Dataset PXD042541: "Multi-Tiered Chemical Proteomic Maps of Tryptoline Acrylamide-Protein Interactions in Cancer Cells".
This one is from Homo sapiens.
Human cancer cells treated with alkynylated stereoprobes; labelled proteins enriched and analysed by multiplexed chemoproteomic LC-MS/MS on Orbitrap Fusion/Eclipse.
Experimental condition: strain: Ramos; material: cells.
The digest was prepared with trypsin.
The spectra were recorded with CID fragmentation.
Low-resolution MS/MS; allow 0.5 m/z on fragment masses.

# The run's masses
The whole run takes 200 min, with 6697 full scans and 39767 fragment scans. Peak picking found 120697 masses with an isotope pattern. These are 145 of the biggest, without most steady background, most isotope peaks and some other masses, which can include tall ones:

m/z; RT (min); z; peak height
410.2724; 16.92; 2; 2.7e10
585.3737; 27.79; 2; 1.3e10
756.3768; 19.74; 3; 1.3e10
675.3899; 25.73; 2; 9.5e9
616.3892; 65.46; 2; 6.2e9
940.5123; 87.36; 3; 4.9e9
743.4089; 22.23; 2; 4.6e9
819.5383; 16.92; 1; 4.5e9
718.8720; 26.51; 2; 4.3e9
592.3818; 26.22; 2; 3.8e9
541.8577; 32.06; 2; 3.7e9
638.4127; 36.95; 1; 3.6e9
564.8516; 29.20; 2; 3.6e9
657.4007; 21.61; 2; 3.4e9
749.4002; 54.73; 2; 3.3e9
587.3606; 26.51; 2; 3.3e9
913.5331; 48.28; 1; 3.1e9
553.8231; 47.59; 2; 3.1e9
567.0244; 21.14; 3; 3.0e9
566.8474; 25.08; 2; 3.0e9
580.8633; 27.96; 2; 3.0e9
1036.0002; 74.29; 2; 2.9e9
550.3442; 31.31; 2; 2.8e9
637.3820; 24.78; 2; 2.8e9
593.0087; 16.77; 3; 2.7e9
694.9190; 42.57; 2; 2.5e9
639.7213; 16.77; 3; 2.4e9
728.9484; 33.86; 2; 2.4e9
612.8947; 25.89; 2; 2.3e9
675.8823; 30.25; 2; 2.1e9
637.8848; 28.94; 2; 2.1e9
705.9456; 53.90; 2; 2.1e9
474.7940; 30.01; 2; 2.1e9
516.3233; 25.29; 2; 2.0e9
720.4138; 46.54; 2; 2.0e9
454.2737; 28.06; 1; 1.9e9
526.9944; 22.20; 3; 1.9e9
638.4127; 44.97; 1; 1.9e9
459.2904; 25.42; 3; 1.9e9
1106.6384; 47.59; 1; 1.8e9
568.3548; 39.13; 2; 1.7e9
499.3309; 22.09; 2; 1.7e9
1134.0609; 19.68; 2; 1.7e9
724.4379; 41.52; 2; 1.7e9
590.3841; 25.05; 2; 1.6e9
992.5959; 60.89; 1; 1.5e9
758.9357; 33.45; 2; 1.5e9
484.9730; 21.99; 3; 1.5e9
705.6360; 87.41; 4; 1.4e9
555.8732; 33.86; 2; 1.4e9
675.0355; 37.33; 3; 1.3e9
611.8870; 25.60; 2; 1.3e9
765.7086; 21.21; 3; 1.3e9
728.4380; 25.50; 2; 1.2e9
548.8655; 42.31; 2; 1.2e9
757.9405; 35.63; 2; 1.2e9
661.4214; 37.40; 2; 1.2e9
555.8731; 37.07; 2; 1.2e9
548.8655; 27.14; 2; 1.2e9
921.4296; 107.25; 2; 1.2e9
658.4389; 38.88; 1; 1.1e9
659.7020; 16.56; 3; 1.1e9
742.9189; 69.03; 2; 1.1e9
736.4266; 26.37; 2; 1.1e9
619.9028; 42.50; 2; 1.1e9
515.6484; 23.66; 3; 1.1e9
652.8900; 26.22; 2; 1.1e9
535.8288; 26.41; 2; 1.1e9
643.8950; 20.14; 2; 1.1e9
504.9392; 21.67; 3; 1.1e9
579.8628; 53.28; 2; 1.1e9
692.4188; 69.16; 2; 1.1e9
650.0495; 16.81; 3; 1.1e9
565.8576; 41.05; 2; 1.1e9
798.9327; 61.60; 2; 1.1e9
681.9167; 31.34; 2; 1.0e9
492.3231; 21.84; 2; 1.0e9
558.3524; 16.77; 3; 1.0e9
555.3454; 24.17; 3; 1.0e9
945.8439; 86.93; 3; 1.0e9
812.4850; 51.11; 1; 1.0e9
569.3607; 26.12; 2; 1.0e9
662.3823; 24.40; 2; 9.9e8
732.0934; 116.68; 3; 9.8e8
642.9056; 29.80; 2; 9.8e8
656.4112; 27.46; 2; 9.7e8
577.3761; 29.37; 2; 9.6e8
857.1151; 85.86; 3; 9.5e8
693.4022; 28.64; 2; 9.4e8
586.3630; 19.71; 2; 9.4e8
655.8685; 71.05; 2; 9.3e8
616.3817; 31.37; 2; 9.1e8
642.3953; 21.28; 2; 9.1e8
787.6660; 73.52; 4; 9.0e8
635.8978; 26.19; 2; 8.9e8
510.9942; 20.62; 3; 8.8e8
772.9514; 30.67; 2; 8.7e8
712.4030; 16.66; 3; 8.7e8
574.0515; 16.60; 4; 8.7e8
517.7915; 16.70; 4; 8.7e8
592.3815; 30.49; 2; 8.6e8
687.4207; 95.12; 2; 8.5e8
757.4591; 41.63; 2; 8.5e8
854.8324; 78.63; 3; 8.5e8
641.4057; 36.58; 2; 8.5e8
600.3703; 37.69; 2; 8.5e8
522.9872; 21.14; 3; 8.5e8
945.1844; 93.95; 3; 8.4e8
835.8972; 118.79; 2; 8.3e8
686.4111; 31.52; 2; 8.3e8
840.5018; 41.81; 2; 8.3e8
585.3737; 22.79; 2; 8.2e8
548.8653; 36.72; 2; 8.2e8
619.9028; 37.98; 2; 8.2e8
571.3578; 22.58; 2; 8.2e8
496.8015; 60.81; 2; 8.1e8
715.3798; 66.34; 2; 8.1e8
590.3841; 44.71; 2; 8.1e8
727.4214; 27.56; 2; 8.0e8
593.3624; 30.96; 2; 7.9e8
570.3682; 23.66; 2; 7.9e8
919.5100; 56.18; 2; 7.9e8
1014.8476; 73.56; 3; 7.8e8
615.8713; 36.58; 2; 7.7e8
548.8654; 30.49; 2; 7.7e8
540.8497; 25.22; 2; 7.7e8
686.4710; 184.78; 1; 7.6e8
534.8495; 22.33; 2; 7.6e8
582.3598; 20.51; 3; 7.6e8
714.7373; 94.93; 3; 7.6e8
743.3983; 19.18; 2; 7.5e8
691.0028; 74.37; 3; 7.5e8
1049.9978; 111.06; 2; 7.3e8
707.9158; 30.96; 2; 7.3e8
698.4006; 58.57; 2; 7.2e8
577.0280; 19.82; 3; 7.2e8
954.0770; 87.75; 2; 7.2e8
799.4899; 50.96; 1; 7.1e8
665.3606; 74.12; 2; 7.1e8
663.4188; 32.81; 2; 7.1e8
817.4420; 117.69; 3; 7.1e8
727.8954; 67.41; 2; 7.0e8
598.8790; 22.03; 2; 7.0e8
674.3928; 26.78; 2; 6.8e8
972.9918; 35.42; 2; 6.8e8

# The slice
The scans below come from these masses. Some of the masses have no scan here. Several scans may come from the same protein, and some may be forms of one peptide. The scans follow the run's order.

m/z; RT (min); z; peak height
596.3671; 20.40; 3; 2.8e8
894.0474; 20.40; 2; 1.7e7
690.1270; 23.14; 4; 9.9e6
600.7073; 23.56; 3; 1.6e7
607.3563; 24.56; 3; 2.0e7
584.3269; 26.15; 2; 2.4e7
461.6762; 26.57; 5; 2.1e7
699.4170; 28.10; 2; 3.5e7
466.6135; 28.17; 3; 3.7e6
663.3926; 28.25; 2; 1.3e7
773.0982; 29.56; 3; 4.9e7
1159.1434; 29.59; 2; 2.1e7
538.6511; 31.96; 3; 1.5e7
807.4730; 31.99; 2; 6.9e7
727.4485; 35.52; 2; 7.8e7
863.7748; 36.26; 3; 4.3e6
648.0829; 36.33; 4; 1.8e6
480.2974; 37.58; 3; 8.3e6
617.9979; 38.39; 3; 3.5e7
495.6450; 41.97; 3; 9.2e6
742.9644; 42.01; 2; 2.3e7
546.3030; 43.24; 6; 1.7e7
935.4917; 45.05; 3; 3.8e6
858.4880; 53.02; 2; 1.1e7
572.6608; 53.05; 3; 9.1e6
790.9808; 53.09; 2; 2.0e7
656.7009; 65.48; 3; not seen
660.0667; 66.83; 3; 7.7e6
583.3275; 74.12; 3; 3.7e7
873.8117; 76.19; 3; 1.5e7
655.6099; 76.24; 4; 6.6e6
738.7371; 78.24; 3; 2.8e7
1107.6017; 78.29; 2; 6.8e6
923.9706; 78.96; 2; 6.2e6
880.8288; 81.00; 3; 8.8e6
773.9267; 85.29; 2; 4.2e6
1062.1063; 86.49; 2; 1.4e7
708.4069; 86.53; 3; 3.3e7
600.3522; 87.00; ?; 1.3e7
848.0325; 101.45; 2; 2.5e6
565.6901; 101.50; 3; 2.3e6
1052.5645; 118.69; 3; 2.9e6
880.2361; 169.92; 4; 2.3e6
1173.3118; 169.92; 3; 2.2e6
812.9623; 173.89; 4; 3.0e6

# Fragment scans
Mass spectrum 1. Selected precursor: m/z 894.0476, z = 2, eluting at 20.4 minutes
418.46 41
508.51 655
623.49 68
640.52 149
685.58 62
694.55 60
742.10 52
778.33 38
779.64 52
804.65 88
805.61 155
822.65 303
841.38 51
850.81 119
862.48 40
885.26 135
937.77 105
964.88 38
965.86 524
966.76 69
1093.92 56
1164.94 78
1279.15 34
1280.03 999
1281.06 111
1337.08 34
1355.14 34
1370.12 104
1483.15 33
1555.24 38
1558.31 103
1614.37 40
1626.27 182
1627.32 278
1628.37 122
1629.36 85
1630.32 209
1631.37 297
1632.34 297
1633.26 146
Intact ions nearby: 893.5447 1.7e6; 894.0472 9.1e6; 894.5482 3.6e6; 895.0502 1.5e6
Interpretation: [+304.2071]-LK[+304.2071]DQADGK[+304.2071] (confident, 99%)
Protein: Monofunctional C1-tetrahydrofolate synthase, mitochondrial (MTHFD1L, Q6UB35)
What each peak is:
ion	m/z
b1	418.46
y2	508.51
y3	623.49
b6^2+	640.52
y7^2+	685.58
y4	694.55
y5-H2O	804.65
y5-NH3	805.61
y5	822.65
b2	850.81
precursor-H2O^2+	885.26
y6 or a3	937.77
b3	965.86
b3 isotope	966.76
b4	1093.92
b5	1164.94
b6	1280.03
b6 isotope	1281.06
b7	1337.08
y7	1370.12

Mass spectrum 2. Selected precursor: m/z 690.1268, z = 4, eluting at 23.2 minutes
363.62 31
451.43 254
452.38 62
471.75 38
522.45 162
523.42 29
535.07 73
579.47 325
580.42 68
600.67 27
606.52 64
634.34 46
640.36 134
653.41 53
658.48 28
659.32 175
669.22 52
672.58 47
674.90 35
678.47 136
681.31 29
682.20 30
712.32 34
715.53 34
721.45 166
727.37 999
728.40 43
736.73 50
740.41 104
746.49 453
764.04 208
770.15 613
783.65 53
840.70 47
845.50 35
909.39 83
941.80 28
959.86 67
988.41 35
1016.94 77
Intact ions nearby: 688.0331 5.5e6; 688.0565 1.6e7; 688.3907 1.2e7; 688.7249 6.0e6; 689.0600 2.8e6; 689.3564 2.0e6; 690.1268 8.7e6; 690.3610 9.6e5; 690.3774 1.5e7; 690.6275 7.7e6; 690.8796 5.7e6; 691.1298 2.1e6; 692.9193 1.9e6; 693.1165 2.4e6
Interpretation: GQHEPSK[+304.2071]PPPAGETVTGGFGAK[+304.2071] (confident, 99%)
Protein: Coiled-coil domain-containing protein 86 (CCDC86, Q9H6F5)
What each peak is:
ion	m/z
y1	451.43
y2	522.45
y2 isotope	523.42
b7^2+	535.07
y3	579.47
y3 isotope	580.42
b16^3+	640.36
b17^3+	659.32
b18^3+	678.47
b19-H2O^3+ or b19-NH3^3+	721.45
b19^3+	727.37
b20^3+	746.49
b21^3+	770.15
y5	783.65
y6	840.70
y15^2+	845.50
b15^2+	909.39
y7	941.80
b16^2+	959.86

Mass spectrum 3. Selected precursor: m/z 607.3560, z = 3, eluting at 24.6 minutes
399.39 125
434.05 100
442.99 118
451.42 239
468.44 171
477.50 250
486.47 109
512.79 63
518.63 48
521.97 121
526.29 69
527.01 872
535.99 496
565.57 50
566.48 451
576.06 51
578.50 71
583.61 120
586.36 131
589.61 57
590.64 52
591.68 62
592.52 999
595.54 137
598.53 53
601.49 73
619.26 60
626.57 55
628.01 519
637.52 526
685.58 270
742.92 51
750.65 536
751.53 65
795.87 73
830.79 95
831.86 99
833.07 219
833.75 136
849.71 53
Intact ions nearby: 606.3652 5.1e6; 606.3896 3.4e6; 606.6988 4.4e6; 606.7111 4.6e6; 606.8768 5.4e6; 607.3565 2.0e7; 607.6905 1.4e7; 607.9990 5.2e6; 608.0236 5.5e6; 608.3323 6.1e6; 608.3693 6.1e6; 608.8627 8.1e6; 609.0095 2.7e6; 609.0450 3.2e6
Interpretation: [+304.2071]-IAHGNSSVLADK[+304.2071] (confident, 99%)
Protein: Monofunctional C1-tetrahydrofolate synthase, mitochondrial (MTHFD1L, Q6UB35)
What each peak is:
ion	m/z
b5^2+	399.39
b6-H2O^2+	434.05
b6^2+	442.99
y1	451.42
b7-H2O^2+	477.50
b7^2+	486.47
b8-H2O^2+	527.01
b8^2+	535.99
y2	566.48
b9-H2O^2+	583.61
b9^2+	592.52
b3	626.57
b10^2+	628.01
y3	637.52
b11^2+	685.58
y4	750.65
y4 isotope	751.53
y5	849.71

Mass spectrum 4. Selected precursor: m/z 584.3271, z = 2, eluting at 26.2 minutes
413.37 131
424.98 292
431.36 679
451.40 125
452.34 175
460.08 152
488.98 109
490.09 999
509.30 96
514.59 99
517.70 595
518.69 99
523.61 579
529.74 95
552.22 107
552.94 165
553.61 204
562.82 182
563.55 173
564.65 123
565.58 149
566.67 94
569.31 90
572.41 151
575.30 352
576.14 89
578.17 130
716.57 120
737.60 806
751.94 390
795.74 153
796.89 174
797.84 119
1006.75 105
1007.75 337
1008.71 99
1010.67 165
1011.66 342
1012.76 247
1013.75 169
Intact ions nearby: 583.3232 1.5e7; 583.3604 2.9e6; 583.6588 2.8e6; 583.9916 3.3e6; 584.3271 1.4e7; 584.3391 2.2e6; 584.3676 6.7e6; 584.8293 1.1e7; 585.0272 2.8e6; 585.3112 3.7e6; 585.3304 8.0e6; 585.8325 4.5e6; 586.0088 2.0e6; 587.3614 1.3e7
Interpretation: [+304.2071]-FLGDQQR (probable, 85%) / another sequence or form (unlikely, 15%)
Protein: Lysine-specific demethylase 3A (KDM3A, Q9Y4C1)
What each peak is:
ion	m/z
y3-H2O	413.37
y3	431.36
b1	452.34
b2	565.58
precursor-H2O^2+	575.30
y6	716.57
b4	737.60

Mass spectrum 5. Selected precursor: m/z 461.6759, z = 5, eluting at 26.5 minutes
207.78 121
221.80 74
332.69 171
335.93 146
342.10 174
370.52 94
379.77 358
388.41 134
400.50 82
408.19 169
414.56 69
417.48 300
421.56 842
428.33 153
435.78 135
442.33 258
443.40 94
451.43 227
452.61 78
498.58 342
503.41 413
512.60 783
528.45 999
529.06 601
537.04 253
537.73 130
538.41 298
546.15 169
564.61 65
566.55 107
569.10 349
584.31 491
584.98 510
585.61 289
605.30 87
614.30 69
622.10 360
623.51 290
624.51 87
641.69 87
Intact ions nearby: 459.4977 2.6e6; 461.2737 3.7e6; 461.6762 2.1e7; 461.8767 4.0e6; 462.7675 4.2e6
Interpretation: [+304.2071]-HLDESHLLK[+304.2071]GDK[+304.2071] (confident, 99%)
Protein: Lysine-specific demethylase 3A (KDM3A, Q9Y4C1)
What each peak is:
ion	m/z
b1^2+	221.80
b3^2+	335.93
b7^3+	379.77
b4^2+	400.50
a1	414.56
b8^3+	417.48
y6^3+	428.33
b1	442.33
b1 isotope	443.40
y1	451.43
y1 isotope	452.61
b6^2+	512.60
y4^2+	528.45
y2	566.55
b7^2+	569.10
y10^3+	584.31
y5^2+	584.98
y11^3+	622.10
y3	623.51
y3 isotope	624.51
y6^2+	641.69

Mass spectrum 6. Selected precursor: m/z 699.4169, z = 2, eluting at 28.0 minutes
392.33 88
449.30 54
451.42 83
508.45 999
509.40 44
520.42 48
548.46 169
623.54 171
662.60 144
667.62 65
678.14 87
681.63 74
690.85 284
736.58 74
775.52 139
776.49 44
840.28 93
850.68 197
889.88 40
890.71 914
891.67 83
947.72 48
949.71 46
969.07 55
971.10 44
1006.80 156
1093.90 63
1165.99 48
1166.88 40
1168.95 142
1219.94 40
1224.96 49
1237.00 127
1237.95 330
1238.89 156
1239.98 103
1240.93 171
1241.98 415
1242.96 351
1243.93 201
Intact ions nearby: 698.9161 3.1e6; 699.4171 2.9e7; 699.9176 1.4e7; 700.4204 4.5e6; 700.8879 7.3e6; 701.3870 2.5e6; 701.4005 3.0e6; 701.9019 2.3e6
Interpretation: [+304.2071]-SGVNLDGK[+304.2071] (confident, 99%)
Protein: Monofunctional C1-tetrahydrofolate synthase, mitochondrial (MTHFD1L, Q6UB35)
What each peak is:
ion	m/z
b1	392.33
b2	449.30
y1	451.42
y2	508.45
y2 isotope	509.40
a3	520.42
b3	548.46
y3	623.54
b4	662.60
precursor-H2O^2+	690.85
y4	736.58
b5	775.52
b5 isotope	776.49
y5	850.68
b6	890.71
b6 isotope	891.67
b7	947.72
y6	949.71
y7	1006.80

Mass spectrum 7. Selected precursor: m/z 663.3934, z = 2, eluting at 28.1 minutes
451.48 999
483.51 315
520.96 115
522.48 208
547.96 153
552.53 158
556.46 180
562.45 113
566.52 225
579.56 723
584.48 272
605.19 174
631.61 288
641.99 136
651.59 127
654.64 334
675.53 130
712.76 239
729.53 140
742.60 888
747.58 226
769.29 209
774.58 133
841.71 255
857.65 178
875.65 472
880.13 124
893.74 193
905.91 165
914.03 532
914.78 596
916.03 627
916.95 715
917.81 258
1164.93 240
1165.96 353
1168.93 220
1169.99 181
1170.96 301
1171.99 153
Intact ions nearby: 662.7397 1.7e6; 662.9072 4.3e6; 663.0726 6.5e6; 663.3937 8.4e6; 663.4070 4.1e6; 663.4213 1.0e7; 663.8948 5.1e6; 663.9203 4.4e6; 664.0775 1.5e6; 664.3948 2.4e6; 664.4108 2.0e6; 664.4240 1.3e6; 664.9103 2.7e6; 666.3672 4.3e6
Interpretation: TIAQAVYGAK[+304.2071] (confident, 99%)
Protein: Monofunctional C1-tetrahydrofolate synthase, mitochondrial (MTHFD1L, Q6UB35)
What each peak is:
ion	m/z
y1	451.48
y7^2+	520.96
y2	522.48
y8^2+ or a6	556.46
y3-NH3	562.45
b6-H2O	566.52
y3	579.56
b6	584.48
precursor-H2O^2+	654.64
b7-H2O	729.53
y4	742.60
b7	747.58
y5	841.71
b9-H2O	857.65
b9	875.65

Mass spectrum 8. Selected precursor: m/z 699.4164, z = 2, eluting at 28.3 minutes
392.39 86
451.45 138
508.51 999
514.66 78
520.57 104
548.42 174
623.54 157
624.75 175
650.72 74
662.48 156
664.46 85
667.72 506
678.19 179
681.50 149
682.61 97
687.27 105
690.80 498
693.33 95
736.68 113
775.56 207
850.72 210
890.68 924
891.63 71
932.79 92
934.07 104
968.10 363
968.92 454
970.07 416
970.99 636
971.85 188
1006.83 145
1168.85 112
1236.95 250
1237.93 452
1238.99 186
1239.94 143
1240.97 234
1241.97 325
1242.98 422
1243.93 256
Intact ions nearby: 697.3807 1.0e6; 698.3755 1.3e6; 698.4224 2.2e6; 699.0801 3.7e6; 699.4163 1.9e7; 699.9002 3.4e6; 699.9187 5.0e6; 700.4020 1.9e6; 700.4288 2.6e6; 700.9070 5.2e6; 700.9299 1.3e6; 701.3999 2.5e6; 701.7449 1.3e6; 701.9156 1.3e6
The same precursor as scan 6 and at about the same time. Shared peaks include that scan's b5, b6, y1, y2, y3, y4, y5 and y7.
Interpretation: [+304.2071]-SGVNLDGK[+304.2071] (confident, 99%)
Protein: Monofunctional C1-tetrahydrofolate synthase, mitochondrial (MTHFD1L, Q6UB35)
What each peak is:
ion	m/z
b1	392.39
y1	451.45
y2	508.51
a3	520.57
b3	548.42
y3	623.54
b4	662.48
precursor-H2O^2+	690.80
y4	736.68
b5	775.56
y5	850.72
b6	890.68
b6 isotope	891.63
y7	1006.83

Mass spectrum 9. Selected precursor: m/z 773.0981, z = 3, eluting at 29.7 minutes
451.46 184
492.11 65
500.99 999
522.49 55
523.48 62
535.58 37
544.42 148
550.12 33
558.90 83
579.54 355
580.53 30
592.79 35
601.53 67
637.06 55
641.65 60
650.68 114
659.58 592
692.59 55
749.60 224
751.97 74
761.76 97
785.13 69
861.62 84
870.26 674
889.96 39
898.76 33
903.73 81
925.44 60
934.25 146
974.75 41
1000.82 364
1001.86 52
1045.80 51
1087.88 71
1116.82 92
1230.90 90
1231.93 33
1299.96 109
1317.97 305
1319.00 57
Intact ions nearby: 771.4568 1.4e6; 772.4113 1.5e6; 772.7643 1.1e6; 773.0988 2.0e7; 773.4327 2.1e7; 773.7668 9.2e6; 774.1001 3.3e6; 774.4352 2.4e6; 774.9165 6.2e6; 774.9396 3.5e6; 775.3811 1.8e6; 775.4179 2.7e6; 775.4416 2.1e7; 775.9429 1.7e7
Interpretation: [+304.2071]-QQSTPQAANSPPNLGAK[+304.2071] (confident, 99%)
Protein: Lysine-specific demethylase 3A (KDM3A, Q9Y4C1)
What each peak is:
ion	m/z
y1	451.46
y7^2+	500.99
y2	522.49
y8-H2O^2+	535.58
y8^2+ or b2-NH3	544.42
b8-H2O^2+	550.12
b8^2+	558.90
y3	579.54
y3 isotope	580.53
y9^2+	601.53
y10^2+	637.06
b10-H2O^2+	650.68
b10^2+	659.58
y4	692.59
b4	749.60
y13^2+	785.13
b14^2+	870.26
b15^2+	898.76
y6	903.73
b16^2+ or y16-H2O^2+	934.25
b6	974.75
y7	1000.82
y7 isotope	1001.86
b7	1045.80
y8	1087.88
b8	1116.82
b9	1230.90
b9 isotope	1231.93
b10	1317.97
b10 isotope	1319.00

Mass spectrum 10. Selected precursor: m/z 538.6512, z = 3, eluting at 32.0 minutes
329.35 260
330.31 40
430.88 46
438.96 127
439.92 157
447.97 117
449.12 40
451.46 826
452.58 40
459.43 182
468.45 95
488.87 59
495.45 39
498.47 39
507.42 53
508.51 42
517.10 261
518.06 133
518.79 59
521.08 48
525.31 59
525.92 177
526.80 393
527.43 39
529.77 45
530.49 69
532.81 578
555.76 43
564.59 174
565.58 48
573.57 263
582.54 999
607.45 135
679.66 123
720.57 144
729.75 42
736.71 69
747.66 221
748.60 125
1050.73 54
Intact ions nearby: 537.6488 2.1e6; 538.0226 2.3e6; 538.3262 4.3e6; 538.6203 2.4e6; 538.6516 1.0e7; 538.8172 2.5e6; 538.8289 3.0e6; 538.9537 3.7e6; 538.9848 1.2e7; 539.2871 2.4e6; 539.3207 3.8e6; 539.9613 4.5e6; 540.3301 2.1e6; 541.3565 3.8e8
Interpretation: [+304.2071]-SSQIGTGDLK[+304.2071] (confident, 99%)
Protein: Lysine-specific demethylase 3A (KDM3A, Q9Y4C1)
What each peak is:
ion	m/z
b6-H2O^2+	430.88
y6-H2O^2+	438.96
b6^2+	439.92
y6^2+	447.97
y1	451.46
y1 isotope	452.58
b7-H2O^2+	459.43
b7^2+	468.45
y7-H2O^2+	495.45
b8-H2O^2+	517.10
b8^2+	525.92
precursor-H2O^3+	532.81
y2	564.59
y2 isotope	565.58
b9-H2O^2+	573.57
b9^2+	582.54
b3	607.45
y3	679.66
b4	720.57
y4	736.71
b8	1050.73

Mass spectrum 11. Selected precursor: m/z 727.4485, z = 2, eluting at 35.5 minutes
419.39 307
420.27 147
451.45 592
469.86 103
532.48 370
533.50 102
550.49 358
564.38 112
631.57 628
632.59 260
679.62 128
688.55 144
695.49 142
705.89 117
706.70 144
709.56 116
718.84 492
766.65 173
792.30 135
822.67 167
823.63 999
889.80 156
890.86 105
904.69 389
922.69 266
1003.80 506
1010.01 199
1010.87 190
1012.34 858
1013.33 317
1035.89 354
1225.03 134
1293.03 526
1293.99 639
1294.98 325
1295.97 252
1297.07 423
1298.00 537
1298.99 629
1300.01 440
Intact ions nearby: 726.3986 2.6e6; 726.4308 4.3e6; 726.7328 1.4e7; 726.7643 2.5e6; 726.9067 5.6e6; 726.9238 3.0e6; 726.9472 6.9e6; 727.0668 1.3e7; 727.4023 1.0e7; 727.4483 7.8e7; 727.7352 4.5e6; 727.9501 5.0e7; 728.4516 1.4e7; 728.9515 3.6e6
Interpretation: [+304.2071]-NLVGSEVK[+304.2071] (confident, 99%)
Protein: Lysine-specific demethylase 3A (KDM3A, Q9Y4C1)
What each peak is:
ion	m/z
b1	419.39
y1	451.45
b2	532.48
y2	550.49
b3	631.57
b3 isotope	632.59
y3	679.62
b4	688.55
precursor-H2O^2+	718.84
y4	766.65
y5	823.63
b6	904.69
y6	922.69
b7	1003.80
y7	1035.89

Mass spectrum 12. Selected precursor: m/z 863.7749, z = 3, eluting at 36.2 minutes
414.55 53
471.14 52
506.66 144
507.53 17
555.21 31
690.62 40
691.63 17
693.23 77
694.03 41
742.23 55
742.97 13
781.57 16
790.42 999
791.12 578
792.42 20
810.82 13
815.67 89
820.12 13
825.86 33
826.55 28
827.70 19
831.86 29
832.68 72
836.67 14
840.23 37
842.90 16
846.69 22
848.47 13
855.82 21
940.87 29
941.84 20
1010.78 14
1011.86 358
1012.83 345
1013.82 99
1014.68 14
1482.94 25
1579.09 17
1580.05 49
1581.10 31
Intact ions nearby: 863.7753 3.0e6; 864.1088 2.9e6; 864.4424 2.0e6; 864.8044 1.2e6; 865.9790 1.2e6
Interpretation: [+304.2071]-SGLQHLAPPPPTPGAPC[+57.0215]SESER (probable, 90%)
Protein: Diacylglycerol kinase zeta (DGKZ, Q13574)
What each peak is:
ion	m/z
b5^2+	414.55
b6^2+	471.14
b7^2+	506.66
b8^2+	555.21
b4	690.62
b4 isotope	691.63
y13^2+	693.23
y16^2+	825.86
y7-H2O	846.69
b6	940.87
b6 isotope	941.84
b7	1011.86
b12-H2O	1482.94
b13-H2O	1580.05

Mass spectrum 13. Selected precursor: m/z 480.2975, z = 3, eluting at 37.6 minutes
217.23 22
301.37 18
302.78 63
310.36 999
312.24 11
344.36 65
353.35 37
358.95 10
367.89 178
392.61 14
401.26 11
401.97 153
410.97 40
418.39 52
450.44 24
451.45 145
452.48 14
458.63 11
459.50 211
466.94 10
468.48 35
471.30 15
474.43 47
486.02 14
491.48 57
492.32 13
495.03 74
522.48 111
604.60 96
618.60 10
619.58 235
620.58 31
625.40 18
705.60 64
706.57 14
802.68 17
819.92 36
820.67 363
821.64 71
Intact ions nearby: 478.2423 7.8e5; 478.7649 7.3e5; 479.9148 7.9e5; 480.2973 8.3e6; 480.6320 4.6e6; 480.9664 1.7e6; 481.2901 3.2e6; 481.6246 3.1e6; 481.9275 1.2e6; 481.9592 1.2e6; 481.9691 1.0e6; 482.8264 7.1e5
Interpretation: [+304.2071]-SVLTDPAK[+304.2071] (confident, 99%)
Protein: Lysine-specific demethylase 3A (KDM3A, Q9Y4C1)
What each peak is:
ion	m/z
y3^2+	310.36
b4-H2O^2+	344.36
b4^2+	353.35
y4^2+	367.89
b5-H2O^2+	401.97
b5^2+	410.97
y5^2+	418.39
b6-H2O^2+	450.44
y1	451.45
y1 isotope	452.48
b6^2+	459.50
b2	491.48
b2 isotope	492.32
b7^2+	495.03
y2	522.48
b3	604.60
y3	619.58
y3 isotope	620.58
b4	705.60
b4 isotope	706.57
b5	820.67
b5 isotope	821.64

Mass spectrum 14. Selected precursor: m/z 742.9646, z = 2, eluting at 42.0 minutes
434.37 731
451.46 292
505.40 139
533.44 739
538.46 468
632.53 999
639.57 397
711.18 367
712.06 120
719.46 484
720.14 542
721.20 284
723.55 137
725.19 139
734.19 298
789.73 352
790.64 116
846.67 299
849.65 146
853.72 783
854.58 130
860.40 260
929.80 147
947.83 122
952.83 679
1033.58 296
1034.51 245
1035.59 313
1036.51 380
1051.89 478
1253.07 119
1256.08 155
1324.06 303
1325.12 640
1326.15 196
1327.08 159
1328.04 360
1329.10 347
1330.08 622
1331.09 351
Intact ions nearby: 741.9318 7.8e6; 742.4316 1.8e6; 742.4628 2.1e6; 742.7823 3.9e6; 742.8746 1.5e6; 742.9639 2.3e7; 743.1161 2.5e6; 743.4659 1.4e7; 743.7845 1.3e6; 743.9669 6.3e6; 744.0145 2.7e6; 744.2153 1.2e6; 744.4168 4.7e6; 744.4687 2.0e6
Interpretation: [+304.2071]-EVVLTTSK[+304.2071] (confident, 99%)
Protein: Diacylglycerol kinase zeta (DGKZ, Q13574)
What each peak is:
ion	m/z
b1	434.37
y1	451.46
a2	505.40
b2	533.44
y2	538.46
b3	632.53
y3	639.57
y4-NH3	723.55
precursor-H2O^2+	734.19
b5	846.67
y5	853.72
y5 isotope	854.58
b6-H2O	929.80
b6	947.83
y6	952.83
y7	1051.89

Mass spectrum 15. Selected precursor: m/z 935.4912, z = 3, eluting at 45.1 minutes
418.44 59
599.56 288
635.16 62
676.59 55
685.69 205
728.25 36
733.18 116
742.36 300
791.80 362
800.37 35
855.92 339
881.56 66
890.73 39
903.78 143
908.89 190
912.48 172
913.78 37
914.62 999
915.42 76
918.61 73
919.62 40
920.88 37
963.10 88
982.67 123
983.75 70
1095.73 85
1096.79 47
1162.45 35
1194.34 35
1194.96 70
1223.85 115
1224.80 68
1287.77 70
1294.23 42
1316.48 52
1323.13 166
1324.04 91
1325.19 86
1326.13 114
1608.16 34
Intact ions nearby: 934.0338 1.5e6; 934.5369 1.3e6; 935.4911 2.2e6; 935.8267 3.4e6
Interpretation: [+304.2071]-K[+304.2071]AC[+57.0215]NDATLVQITSNM[+15.9949]DSVGR (confident, 99%)
Protein: Guanine nucleotide-binding protein subunit beta-4 (GNB4, Q9HAV0)
What each peak is:
ion	m/z
y4	418.44
b5^2+	599.56
b6^2+	635.16
b7^2+	685.69
b8-H2O^2+	733.18
b8^2+	742.36
b9^2+	791.80
b10^2+	855.92
y8	881.56
b11^2+	912.48
y9	982.67
y9 isotope	983.75
y10	1095.73
y10 isotope	1096.79
b16^2+	1194.34
y11	1223.85
y11 isotope	1224.80
y15	1608.16

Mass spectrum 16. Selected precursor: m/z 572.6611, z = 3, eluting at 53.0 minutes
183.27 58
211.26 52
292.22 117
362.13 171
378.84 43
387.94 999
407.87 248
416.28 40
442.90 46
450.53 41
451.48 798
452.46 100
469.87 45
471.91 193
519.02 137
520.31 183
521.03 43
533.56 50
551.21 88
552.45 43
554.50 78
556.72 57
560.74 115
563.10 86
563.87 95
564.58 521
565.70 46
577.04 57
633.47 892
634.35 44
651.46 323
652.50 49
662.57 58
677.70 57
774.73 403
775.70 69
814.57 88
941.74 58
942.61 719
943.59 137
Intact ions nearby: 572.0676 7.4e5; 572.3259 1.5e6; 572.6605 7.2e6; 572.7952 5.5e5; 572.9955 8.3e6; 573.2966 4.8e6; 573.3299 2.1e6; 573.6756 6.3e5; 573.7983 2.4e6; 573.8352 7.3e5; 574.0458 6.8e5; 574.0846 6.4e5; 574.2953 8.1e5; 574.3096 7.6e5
Interpretation: [+304.2071]-DAC[+57.0215]YQPIIK[+304.2071] (confident, 99%)
Protein: Carnosine N-methyltransferase (CARNMT1, Q8N4J0)
What each peak is:
ion	m/z
y4^2+	387.94
b4^2+	407.87
y1	451.48
y1 isotope	452.46
b5^2+	471.91
b6^2+	520.31
y6^2+	533.56
y2	564.58
y2 isotope	565.70
b7^2+	577.04
b8^2+ or b3-H2O	633.47
b3	651.46
b3 isotope	652.50
y3	677.70
y4	774.73
y4 isotope	775.70
b4	814.57
b5	942.61
b5 isotope	943.59

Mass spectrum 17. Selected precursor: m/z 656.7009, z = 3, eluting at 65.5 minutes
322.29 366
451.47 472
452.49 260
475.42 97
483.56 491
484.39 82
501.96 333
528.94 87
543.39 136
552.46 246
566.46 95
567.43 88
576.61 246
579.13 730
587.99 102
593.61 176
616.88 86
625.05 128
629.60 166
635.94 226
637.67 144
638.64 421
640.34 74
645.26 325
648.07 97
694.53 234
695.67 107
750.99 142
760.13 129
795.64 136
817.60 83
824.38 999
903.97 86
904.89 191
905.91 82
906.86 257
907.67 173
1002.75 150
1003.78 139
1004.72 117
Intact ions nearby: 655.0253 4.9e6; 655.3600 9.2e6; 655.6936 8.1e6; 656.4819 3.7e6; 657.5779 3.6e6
Interpretation: [+304.2071]-LK[+304.2071]DWPPGEDFR (probable, 90%)
Protein: Lysine-specific demethylase 3A (KDM3A, Q9Y4C1) (or a close relative)
What each peak is:
ion	m/z
y2	322.29
b3^2+	483.56
y8^2+	501.96
y4	566.46
b4^2+	576.61
b5^2+	625.05
b9^2+	824.38

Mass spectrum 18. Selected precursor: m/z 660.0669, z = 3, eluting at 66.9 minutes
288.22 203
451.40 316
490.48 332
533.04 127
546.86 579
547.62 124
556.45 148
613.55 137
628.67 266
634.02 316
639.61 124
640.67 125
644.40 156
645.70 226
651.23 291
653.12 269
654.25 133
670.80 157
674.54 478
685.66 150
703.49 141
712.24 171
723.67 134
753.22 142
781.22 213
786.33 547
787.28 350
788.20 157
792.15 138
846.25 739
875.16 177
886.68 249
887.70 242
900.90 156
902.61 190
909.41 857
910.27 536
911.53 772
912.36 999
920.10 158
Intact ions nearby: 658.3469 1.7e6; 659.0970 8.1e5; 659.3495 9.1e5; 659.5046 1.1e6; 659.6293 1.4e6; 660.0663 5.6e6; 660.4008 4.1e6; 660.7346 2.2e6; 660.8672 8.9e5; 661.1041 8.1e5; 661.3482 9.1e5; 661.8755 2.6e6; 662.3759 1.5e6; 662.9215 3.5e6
Interpretation: [+304.2071]-LK[+304.2071]ELPDTVGELR (confident, 99%)
Protein: E3 ubiquitin-protein ligase LRSAM1 (LRSAM1, Q6UWE0)
What each peak is:
ion	m/z
y2	288.22
b3^2+	490.48
b4^2+	546.86
b6^2+	653.12
y6	674.54
b7^2+	703.49
b8^2+	753.22
y11^2+	781.22
b10^2+	846.25
y8	886.68
b11^2+	902.61

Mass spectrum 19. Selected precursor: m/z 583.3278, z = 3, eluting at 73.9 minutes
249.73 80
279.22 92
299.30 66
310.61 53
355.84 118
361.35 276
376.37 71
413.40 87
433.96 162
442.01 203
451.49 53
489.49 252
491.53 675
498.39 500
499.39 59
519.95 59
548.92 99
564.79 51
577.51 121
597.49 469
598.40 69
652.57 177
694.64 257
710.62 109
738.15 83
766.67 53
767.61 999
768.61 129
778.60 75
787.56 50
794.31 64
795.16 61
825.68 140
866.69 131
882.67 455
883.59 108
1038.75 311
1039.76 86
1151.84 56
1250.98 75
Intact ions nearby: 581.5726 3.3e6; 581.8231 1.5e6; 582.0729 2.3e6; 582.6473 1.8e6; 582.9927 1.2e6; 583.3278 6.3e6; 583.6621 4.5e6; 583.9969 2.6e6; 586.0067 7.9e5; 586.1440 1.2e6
Interpretation: [+304.2071]-ALYDVGDIVHSVR (confident, 99%)
Protein: Lysine-specific demethylase 3A (KDM3A, Q9Y4C1)
What each peak is:
ion	m/z
y4^2+	249.73
y5^2+	299.30
y6^2+	355.84
y3	361.35
b1	376.37
y7^2+	413.40
y8^2+	442.01
b2	489.49
y9^2+	491.53
y4	498.39
y4 isotope	499.39
b7^2+	519.95
y10^2+	548.92
precursor-H2O^3+	577.51
y5	597.49
y5 isotope	598.40
b3	652.57
b10^2+	694.64
y6	710.62
b11^2+	738.15
b4	767.61
b4 isotope	768.61
b12-H2O^2+	778.60
b12^2+	787.56
y7	825.68
b5	866.69
y8	882.67
y8 isotope	883.59
b7	1038.75
b7 isotope	1039.76
b8	1151.84
b9	1250.98

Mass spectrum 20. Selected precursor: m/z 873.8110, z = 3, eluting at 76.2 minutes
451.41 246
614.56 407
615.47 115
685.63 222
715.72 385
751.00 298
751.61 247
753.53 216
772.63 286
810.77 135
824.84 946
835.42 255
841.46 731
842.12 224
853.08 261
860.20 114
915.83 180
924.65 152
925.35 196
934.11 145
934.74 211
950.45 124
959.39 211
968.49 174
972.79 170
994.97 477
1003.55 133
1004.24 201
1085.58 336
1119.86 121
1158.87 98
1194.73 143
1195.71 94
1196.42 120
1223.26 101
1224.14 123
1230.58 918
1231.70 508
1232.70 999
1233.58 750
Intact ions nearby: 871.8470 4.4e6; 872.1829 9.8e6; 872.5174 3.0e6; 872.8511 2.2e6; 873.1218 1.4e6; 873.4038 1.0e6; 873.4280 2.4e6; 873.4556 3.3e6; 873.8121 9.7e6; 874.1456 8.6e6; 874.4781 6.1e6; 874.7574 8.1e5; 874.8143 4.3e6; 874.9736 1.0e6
Interpretation: [+304.2071]-GEFDDK[+304.2071]EAFVTSAYK[+304.2071] (confident, 99%)
Protein: Nuclear speckle splicing regulatory protein 1 (NSRP1, Q9H0G5)
What each peak is:
ion	m/z
y1	451.41
y2	614.56
y2 isotope	615.47
y3	685.63
b7^2+	715.72
b8^2+	751.00
b4	753.53
y4	772.63
b9^2+	824.84
b11-H2O^2+	915.83
b11^2+	924.65
y11^2+	934.11
b12-H2O^2+	959.39
b12^2+	968.49
y6	972.79
b13^2+	1003.55
y7	1119.86

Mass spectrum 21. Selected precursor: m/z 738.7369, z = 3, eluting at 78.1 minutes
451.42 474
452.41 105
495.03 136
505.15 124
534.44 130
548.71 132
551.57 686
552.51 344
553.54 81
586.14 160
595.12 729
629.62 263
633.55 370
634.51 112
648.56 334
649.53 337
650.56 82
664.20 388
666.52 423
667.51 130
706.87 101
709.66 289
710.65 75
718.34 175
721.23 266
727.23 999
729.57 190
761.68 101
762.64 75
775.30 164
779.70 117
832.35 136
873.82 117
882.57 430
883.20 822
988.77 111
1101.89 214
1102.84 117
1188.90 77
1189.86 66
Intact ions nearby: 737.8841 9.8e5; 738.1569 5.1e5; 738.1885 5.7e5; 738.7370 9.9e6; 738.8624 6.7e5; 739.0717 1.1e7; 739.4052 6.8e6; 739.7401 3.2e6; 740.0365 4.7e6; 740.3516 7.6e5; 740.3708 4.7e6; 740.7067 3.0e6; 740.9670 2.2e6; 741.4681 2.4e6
Interpretation: [+304.2071]-QSLPEEISSC[+57.0215]LNTK[+304.2071] (confident, 99%)
Protein: Lysine-specific demethylase 3A (KDM3A, Q9Y4C1)
What each peak is:
ion	m/z
y1	451.42
y1 isotope	452.41
b6^2+	495.03
y2-H2O	534.44
b7^2+	551.57
y2	552.51
y2 isotope	553.54
b8-H2O^2+	586.14
b8^2+	595.12
b9-H2O^2+	629.62
b3	633.55
b3 isotope	634.51
y3-H2O	648.56
y3-NH3	649.53
y3-NH3 isotope	650.56
y3	666.52
y3 isotope	667.51
b10-H2O^2+	709.66
b10^2+	718.34
y4-H2O	761.68
b11^2+	775.30
y4	779.70
b12^2+	832.35
b13-H2O^2+	873.82
b13^2+	882.57
b6	988.77
b8	1188.90
b8 isotope	1189.86

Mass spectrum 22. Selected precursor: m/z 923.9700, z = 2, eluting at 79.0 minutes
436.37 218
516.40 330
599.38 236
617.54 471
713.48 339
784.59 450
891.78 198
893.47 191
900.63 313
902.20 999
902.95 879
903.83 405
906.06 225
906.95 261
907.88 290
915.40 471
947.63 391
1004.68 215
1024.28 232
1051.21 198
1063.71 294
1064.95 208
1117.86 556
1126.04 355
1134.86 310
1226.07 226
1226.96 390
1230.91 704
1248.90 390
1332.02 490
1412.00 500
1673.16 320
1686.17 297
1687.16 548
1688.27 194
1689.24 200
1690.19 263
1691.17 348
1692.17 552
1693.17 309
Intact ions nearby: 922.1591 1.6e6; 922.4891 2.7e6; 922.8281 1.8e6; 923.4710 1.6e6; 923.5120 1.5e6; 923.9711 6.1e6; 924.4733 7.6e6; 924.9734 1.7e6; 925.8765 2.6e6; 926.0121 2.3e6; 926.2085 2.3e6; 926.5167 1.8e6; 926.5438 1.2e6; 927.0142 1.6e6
Interpretation: [+304.2071]-MYNAYGLITPEDR (confident, 99%)
Protein: Lysine-specific demethylase 3A (KDM3A, Q9Y4C1)
What each peak is:
ion	m/z
b1	436.37
y4	516.40
b2 or y5-H2O	599.38
y5	617.54
b3	713.48
b4	784.59
y8	900.63
precursor-H2O^2+	915.40
b5	947.63
b6	1004.68
y9	1063.71
b7	1117.86
y10	1134.86
b8	1230.91
y11	1248.90
b9	1332.02
y12	1412.00
b12	1673.16

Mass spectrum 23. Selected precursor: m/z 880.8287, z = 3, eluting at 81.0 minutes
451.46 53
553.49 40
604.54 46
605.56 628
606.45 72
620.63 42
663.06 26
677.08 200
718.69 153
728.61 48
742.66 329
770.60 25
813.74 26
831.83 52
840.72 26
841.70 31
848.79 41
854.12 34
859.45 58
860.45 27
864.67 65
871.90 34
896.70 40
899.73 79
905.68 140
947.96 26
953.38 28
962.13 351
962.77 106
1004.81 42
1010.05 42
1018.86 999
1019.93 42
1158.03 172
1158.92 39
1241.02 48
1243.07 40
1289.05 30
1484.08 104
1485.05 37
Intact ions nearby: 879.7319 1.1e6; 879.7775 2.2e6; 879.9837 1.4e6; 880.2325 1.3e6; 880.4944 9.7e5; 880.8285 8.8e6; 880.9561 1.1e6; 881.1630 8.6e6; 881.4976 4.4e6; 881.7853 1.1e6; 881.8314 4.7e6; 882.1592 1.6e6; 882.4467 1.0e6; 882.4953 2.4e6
Interpretation: [+304.2071]-SQIHEPENLMPTQIIPGK[+304.2071] (confident, 99%)
Protein: Lysine-specific demethylase 3A (KDM3A, Q9Y4C1)
What each peak is:
ion	m/z
y1	451.46
y3	605.56
y3 isotope	606.45
b8^2+	620.63
b9^2+	677.08
y4	718.69
b10^2+	742.66
b4	770.60
y5-H2O	813.74
y5	831.83
b12^2+	841.70
y13^2+	871.90
b13-H2O^2+	896.70
b5	899.73
b13^2+	905.68
b14-H2O^2+	953.38
b14^2+	962.13
y15^2+	1004.81
b15^2+	1018.86
y8	1158.03
y8 isotope	1158.92
y9	1289.05
b10	1484.08
b10 isotope	1485.05

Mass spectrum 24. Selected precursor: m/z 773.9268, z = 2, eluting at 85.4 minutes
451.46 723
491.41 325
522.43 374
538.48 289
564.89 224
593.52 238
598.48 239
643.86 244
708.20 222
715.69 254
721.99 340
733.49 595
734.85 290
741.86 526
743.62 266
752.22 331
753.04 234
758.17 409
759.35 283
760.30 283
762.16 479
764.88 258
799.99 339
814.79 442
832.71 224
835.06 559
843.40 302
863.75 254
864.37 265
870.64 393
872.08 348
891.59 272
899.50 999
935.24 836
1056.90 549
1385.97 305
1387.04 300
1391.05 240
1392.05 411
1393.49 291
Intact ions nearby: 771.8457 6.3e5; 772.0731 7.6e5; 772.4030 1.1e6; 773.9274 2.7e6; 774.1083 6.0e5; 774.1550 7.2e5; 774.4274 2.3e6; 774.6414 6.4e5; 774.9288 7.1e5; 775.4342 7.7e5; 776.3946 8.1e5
Interpretation: [+304.2071]-ADLEVLTYYR (probable, 90%)
Protein: Inositol 1,4,5-trisphosphate-gated calcium channel ITPR2 (ITPR2, Q14571)
What each peak is:
ion	m/z
b2	491.41
y5 or b4-H2O	715.69
b4	733.49
precursor-H2O^2+	764.88
y6	814.79
b5	832.71
y8	1056.90

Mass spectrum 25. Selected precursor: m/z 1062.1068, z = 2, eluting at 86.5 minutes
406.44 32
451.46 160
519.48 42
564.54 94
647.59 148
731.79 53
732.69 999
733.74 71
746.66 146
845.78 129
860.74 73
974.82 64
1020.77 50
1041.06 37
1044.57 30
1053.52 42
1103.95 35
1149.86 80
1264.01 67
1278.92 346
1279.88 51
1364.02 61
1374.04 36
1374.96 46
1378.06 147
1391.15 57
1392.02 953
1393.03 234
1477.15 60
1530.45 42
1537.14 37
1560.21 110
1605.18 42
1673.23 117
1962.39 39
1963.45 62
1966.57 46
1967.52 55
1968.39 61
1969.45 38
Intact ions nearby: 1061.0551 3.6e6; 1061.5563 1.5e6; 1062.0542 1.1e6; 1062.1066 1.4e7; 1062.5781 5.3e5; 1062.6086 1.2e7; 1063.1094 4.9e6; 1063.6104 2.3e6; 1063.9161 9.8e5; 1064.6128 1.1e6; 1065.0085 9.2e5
Interpretation: [+304.2071]-TLQVNC[+57.0215]EEIPALK[+304.2071] (confident, 99%)
Protein: Lysine-specific demethylase 3A (KDM3A, Q9Y4C1)
What each peak is:
ion	m/z
b1	406.44
y1	451.46
b2	519.48
y2	564.54
b3	647.59
y4	732.69
y4 isotope	733.74
b4	746.66
y5	845.78
b5	860.74
y6	974.82
b6	1020.77
precursor-H2O^2+	1053.52
y7	1103.95
b7	1149.86
y8	1264.01
b8	1278.92
b8 isotope	1279.88
a9	1364.02
b9-H2O	1374.04
b9-NH3	1374.96
y9	1378.06
b9	1392.02
b9 isotope	1393.03
y10	1477.15
b11	1560.21
y11	1605.18
b12	1673.23

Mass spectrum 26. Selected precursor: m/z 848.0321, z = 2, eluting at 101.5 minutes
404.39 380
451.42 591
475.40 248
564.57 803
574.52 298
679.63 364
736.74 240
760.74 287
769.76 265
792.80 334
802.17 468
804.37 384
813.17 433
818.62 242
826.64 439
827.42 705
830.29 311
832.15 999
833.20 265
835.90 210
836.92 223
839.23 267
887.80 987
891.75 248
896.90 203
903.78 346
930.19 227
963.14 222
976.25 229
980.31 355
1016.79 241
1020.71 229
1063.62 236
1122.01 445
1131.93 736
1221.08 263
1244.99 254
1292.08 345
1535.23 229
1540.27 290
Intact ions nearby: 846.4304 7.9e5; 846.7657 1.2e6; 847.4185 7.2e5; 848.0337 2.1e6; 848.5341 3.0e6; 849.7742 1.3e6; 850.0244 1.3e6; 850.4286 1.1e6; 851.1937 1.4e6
Interpretation: [+304.2071]-VAVTEVIDLK[+304.2071] (confident, 99%)
Protein: Protein bicaudal D homolog 1 (BICD1, Q96G01)
What each peak is:
ion	m/z
b1	404.39
y1	451.42
b2	475.40
y2	564.57
b3	574.52
y3	679.63
y4	792.80
precursor-H2O^2+	839.23
y5	891.75
b6	903.78
b7	1016.79
y6	1020.71
y7	1122.01
b8	1131.93
y8	1221.08
b9	1244.99
y9	1292.08

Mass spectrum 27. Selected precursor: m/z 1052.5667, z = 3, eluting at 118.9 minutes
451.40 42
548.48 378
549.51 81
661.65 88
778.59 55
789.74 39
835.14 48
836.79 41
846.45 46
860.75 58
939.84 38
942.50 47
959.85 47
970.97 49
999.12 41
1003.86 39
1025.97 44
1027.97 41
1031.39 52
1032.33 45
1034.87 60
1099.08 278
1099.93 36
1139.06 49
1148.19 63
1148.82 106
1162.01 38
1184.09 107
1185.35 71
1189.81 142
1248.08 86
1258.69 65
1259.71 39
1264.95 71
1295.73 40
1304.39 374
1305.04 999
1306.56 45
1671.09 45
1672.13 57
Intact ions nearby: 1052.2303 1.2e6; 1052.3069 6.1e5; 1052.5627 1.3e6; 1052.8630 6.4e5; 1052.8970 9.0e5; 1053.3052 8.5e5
Interpretation: [+304.2071]-LQQSGEAFVQDDSC[+57.0215]VNIVAQLPK[+304.2071] as its M+1 isotope (possible, 50%) / [+304.2071]-LQQSGEAFVQDDSC[+57.0215]VN[+0.9840]IVAQLPK[+304.2071] (unlikely, 25%) / [+304.2071]-LQQSGEAFVQ[+0.9840]DDSC[+57.0215]VNIVAQLPK[+304.2071] (unlikely, 10%) / another sequence or form (unlikely, 15%)
The 1 Da shift has two readings: isotope or deamidation.
Protein: Lysine-specific demethylase 3A (KDM3A, Q9Y4C1), if the peptide is right
What each peak is (best match):
ion	m/z
y1	451.40
y2	548.48
y2 isotope	549.51
y3	661.65
y4	789.74
y5	860.75
y6	959.85
b18^2+	1148.19
b20^2+	1248.08
b9	1264.95
b21^2+	1304.39

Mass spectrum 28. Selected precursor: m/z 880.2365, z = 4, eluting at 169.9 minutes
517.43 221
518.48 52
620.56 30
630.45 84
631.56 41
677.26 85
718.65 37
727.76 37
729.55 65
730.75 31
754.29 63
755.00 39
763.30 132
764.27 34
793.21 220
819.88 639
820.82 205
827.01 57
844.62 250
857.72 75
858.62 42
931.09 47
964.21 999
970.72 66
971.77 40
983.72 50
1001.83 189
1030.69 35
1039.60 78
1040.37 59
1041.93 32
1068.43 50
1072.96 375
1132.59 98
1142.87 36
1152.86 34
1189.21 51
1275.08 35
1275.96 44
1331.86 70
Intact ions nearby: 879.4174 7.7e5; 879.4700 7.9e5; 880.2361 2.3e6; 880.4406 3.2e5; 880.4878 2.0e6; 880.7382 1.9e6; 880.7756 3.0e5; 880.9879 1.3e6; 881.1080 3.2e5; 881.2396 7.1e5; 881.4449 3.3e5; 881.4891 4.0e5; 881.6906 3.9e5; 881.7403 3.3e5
Interpretation: [+304.2071]-VLDLHDNQLTALPDDLGQLTALQVLNVER (confident, 99%)
Protein: E3 ubiquitin-protein ligase LRSAM1 (LRSAM1, Q6UWE0)
What each peak is:
ion	m/z
y4	517.43
y4 isotope	518.48
b8^2+	620.56
y5	630.45
y5 isotope	631.56
b9^2+	677.26
y6	729.55
y6 isotope	730.75
b11^2+	763.30
b12^2+	819.88
y7	857.72
y7 isotope	858.62
y8	970.72
y8 isotope	971.77
b16-H2O^2+	1030.69
b17^2+	1068.43
b18^2+	1132.59
y10	1142.87

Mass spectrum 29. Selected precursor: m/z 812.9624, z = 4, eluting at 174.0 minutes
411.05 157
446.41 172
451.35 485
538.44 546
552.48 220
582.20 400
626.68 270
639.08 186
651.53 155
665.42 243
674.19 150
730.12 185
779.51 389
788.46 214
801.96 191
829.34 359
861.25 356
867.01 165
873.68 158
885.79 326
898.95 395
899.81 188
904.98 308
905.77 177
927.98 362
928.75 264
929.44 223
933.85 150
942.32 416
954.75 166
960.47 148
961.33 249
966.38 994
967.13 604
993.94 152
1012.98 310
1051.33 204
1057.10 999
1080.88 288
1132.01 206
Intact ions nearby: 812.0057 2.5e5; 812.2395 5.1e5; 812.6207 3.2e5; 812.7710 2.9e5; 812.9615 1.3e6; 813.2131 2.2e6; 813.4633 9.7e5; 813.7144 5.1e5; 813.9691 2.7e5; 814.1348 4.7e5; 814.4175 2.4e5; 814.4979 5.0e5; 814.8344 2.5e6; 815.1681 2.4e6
Interpretation: [+304.2071]-QALQELTQNQVVLLDTLEQEISK[+304.2071] (probable, 90%)
Protein: Biogenesis of lysosome-related organelles complex 1 subunit 6 (BLOC1S6, Q9UL45)
What each peak is:
ion	m/z
y1	451.35
y2	538.44
y8^2+	626.68
y3	651.53
b10^2+	730.12
b11^2+	779.51
b12^2+	829.34
b13^2+	885.79
b14^2+	942.32
y14^2+	960.47
y17^2+	1132.01

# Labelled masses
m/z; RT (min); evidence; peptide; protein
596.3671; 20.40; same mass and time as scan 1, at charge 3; [+304.2071]-LK[+304.2071]DQADGK[+304.2071]; MTHFD1L
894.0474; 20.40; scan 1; [+304.2071]-LK[+304.2071]DQADGK[+304.2071]; MTHFD1L
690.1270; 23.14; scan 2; GQHEPSK[+304.2071]PPPAGETVTGGFGAK[+304.2071]; CCDC86
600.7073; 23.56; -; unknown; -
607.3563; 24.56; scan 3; [+304.2071]-IAHGNSSVLADK[+304.2071]; MTHFD1L
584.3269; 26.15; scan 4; [+304.2071]-FLGDQQR; KDM3A
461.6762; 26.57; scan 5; [+304.2071]-HLDESHLLK[+304.2071]GDK[+304.2071]; KDM3A
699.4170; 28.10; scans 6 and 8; [+304.2071]-SGVNLDGK[+304.2071]; MTHFD1L
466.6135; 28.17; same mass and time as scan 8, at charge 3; [+304.2071]-SGVNLDGK[+304.2071]; MTHFD1L
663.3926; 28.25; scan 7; TIAQAVYGAK[+304.2071]; MTHFD1L
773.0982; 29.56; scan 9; [+304.2071]-QQSTPQAANSPPNLGAK[+304.2071]; KDM3A
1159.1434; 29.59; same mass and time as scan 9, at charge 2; [+304.2071]-QQSTPQAANSPPNLGAK[+304.2071]; KDM3A
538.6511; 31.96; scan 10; [+304.2071]-SSQIGTGDLK[+304.2071]; KDM3A
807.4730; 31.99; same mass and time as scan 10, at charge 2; [+304.2071]-SSQIGTGDLK[+304.2071]; KDM3A
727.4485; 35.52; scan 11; [+304.2071]-NLVGSEVK[+304.2071]; KDM3A
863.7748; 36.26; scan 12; [+304.2071]-SGLQHLAPPPPTPGAPC[+57.0215]SESER; DGKZ
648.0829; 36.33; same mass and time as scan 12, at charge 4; [+304.2071]-SGLQHLAPPPPTPGAPC[+57.0215]SESER; DGKZ
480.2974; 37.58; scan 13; [+304.2071]-SVLTDPAK[+304.2071]; KDM3A
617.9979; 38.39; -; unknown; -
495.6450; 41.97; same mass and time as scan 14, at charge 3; [+304.2071]-EVVLTTSK[+304.2071]; DGKZ
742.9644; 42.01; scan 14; [+304.2071]-EVVLTTSK[+304.2071]; DGKZ
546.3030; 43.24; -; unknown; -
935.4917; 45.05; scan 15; [+304.2071]-K[+304.2071]AC[+57.0215]NDATLVQITSNM[+15.9949]DSVGR; GNB4
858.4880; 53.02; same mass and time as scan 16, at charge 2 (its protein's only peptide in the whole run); [+304.2071]-DAC[+57.0215]YQPIIK[+304.2071]; CARNMT1 (rests on one peptide)
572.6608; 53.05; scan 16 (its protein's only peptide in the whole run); [+304.2071]-DAC[+57.0215]YQPIIK[+304.2071]; CARNMT1 (rests on one peptide)
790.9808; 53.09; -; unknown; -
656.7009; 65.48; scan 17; [+304.2071]-LK[+304.2071]DWPPGEDFR; KDM3A (or a close relative)
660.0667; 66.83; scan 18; [+304.2071]-LK[+304.2071]ELPDTVGELR; LRSAM1
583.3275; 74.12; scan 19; [+304.2071]-ALYDVGDIVHSVR; KDM3A
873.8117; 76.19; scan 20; [+304.2071]-GEFDDK[+304.2071]EAFVTSAYK[+304.2071]; NSRP1
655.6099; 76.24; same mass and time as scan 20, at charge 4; [+304.2071]-GEFDDK[+304.2071]EAFVTSAYK[+304.2071]; NSRP1
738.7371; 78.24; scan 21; [+304.2071]-QSLPEEISSC[+57.0215]LNTK[+304.2071]; KDM3A
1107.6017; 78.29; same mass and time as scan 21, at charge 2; [+304.2071]-QSLPEEISSC[+57.0215]LNTK[+304.2071]; KDM3A
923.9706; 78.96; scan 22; [+304.2071]-MYNAYGLITPEDR; KDM3A
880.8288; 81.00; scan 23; [+304.2071]-SQIHEPENLMPTQIIPGK[+304.2071]; KDM3A
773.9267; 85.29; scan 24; [+304.2071]-ADLEVLTYYR; ITPR2
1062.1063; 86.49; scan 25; [+304.2071]-TLQVNC[+57.0215]EEIPALK[+304.2071]; KDM3A
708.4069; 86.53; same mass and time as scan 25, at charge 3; [+304.2071]-TLQVNC[+57.0215]EEIPALK[+304.2071]; KDM3A
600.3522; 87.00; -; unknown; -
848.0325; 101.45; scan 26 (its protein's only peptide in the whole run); [+304.2071]-VAVTEVIDLK[+304.2071]; BICD1 (rests on one peptide)
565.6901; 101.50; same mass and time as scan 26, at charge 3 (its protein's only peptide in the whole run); [+304.2071]-VAVTEVIDLK[+304.2071]; BICD1 (rests on one peptide)
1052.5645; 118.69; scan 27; [+304.2071]-LQQSGEAFVQDDSC[+57.0215]VNIVAQLPK[+304.2071] as its M+1 isotope (only a guess); KDM3A, if the peptide is right
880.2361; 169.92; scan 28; [+304.2071]-VLDLHDNQLTALPDDLGQLTALQVLNVER; LRSAM1
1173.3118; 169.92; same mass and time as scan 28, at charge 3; [+304.2071]-VLDLHDNQLTALPDDLGQLTALQVLNVER; LRSAM1
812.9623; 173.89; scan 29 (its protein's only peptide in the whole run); [+304.2071]-QALQELTQNQVVLLDTLEQEISK[+304.2071]; BLOC1S6 (rests on one peptide)

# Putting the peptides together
- Scans 1, 3, 6, 7 and 8: 4 peptides of Monofunctional C1-tetrahydrofolate synthase, mitochondrial (MTHFD1L, Q6UB35). These scans cover residues 214-221, 406-413, 685-696 and 871-880 of its 978 residues.
- Scans 4, 5, 9, 10, 11, 13, 17, 19, 21, 22, 23 and 25: 12 peptides of Lysine-specific demethylase 3A (KDM3A, Q9Y4C1). These scans cover residues 133-139, 177-196, 220-232, 316-332, 340-353, 372-381, 512-519, 712-742, 1045-1055 and 1100-1112 of its 1321 residues. 1 of the peptides could also come from a close relative. Scan 27 may belong here too.
- Scans 12 and 14: 2 peptides of Diacylglycerol kinase zeta (DGKZ, Q13574). These scans cover residues 60-81 and 586-593 of its 928 residues.
- Scans 18 and 28: 2 peptides of E3 ubiquitin-protein ligase LRSAM1 (LRSAM1, Q6UWE0). These scans cover residues 85-113 and 139-150 of its 723 residues.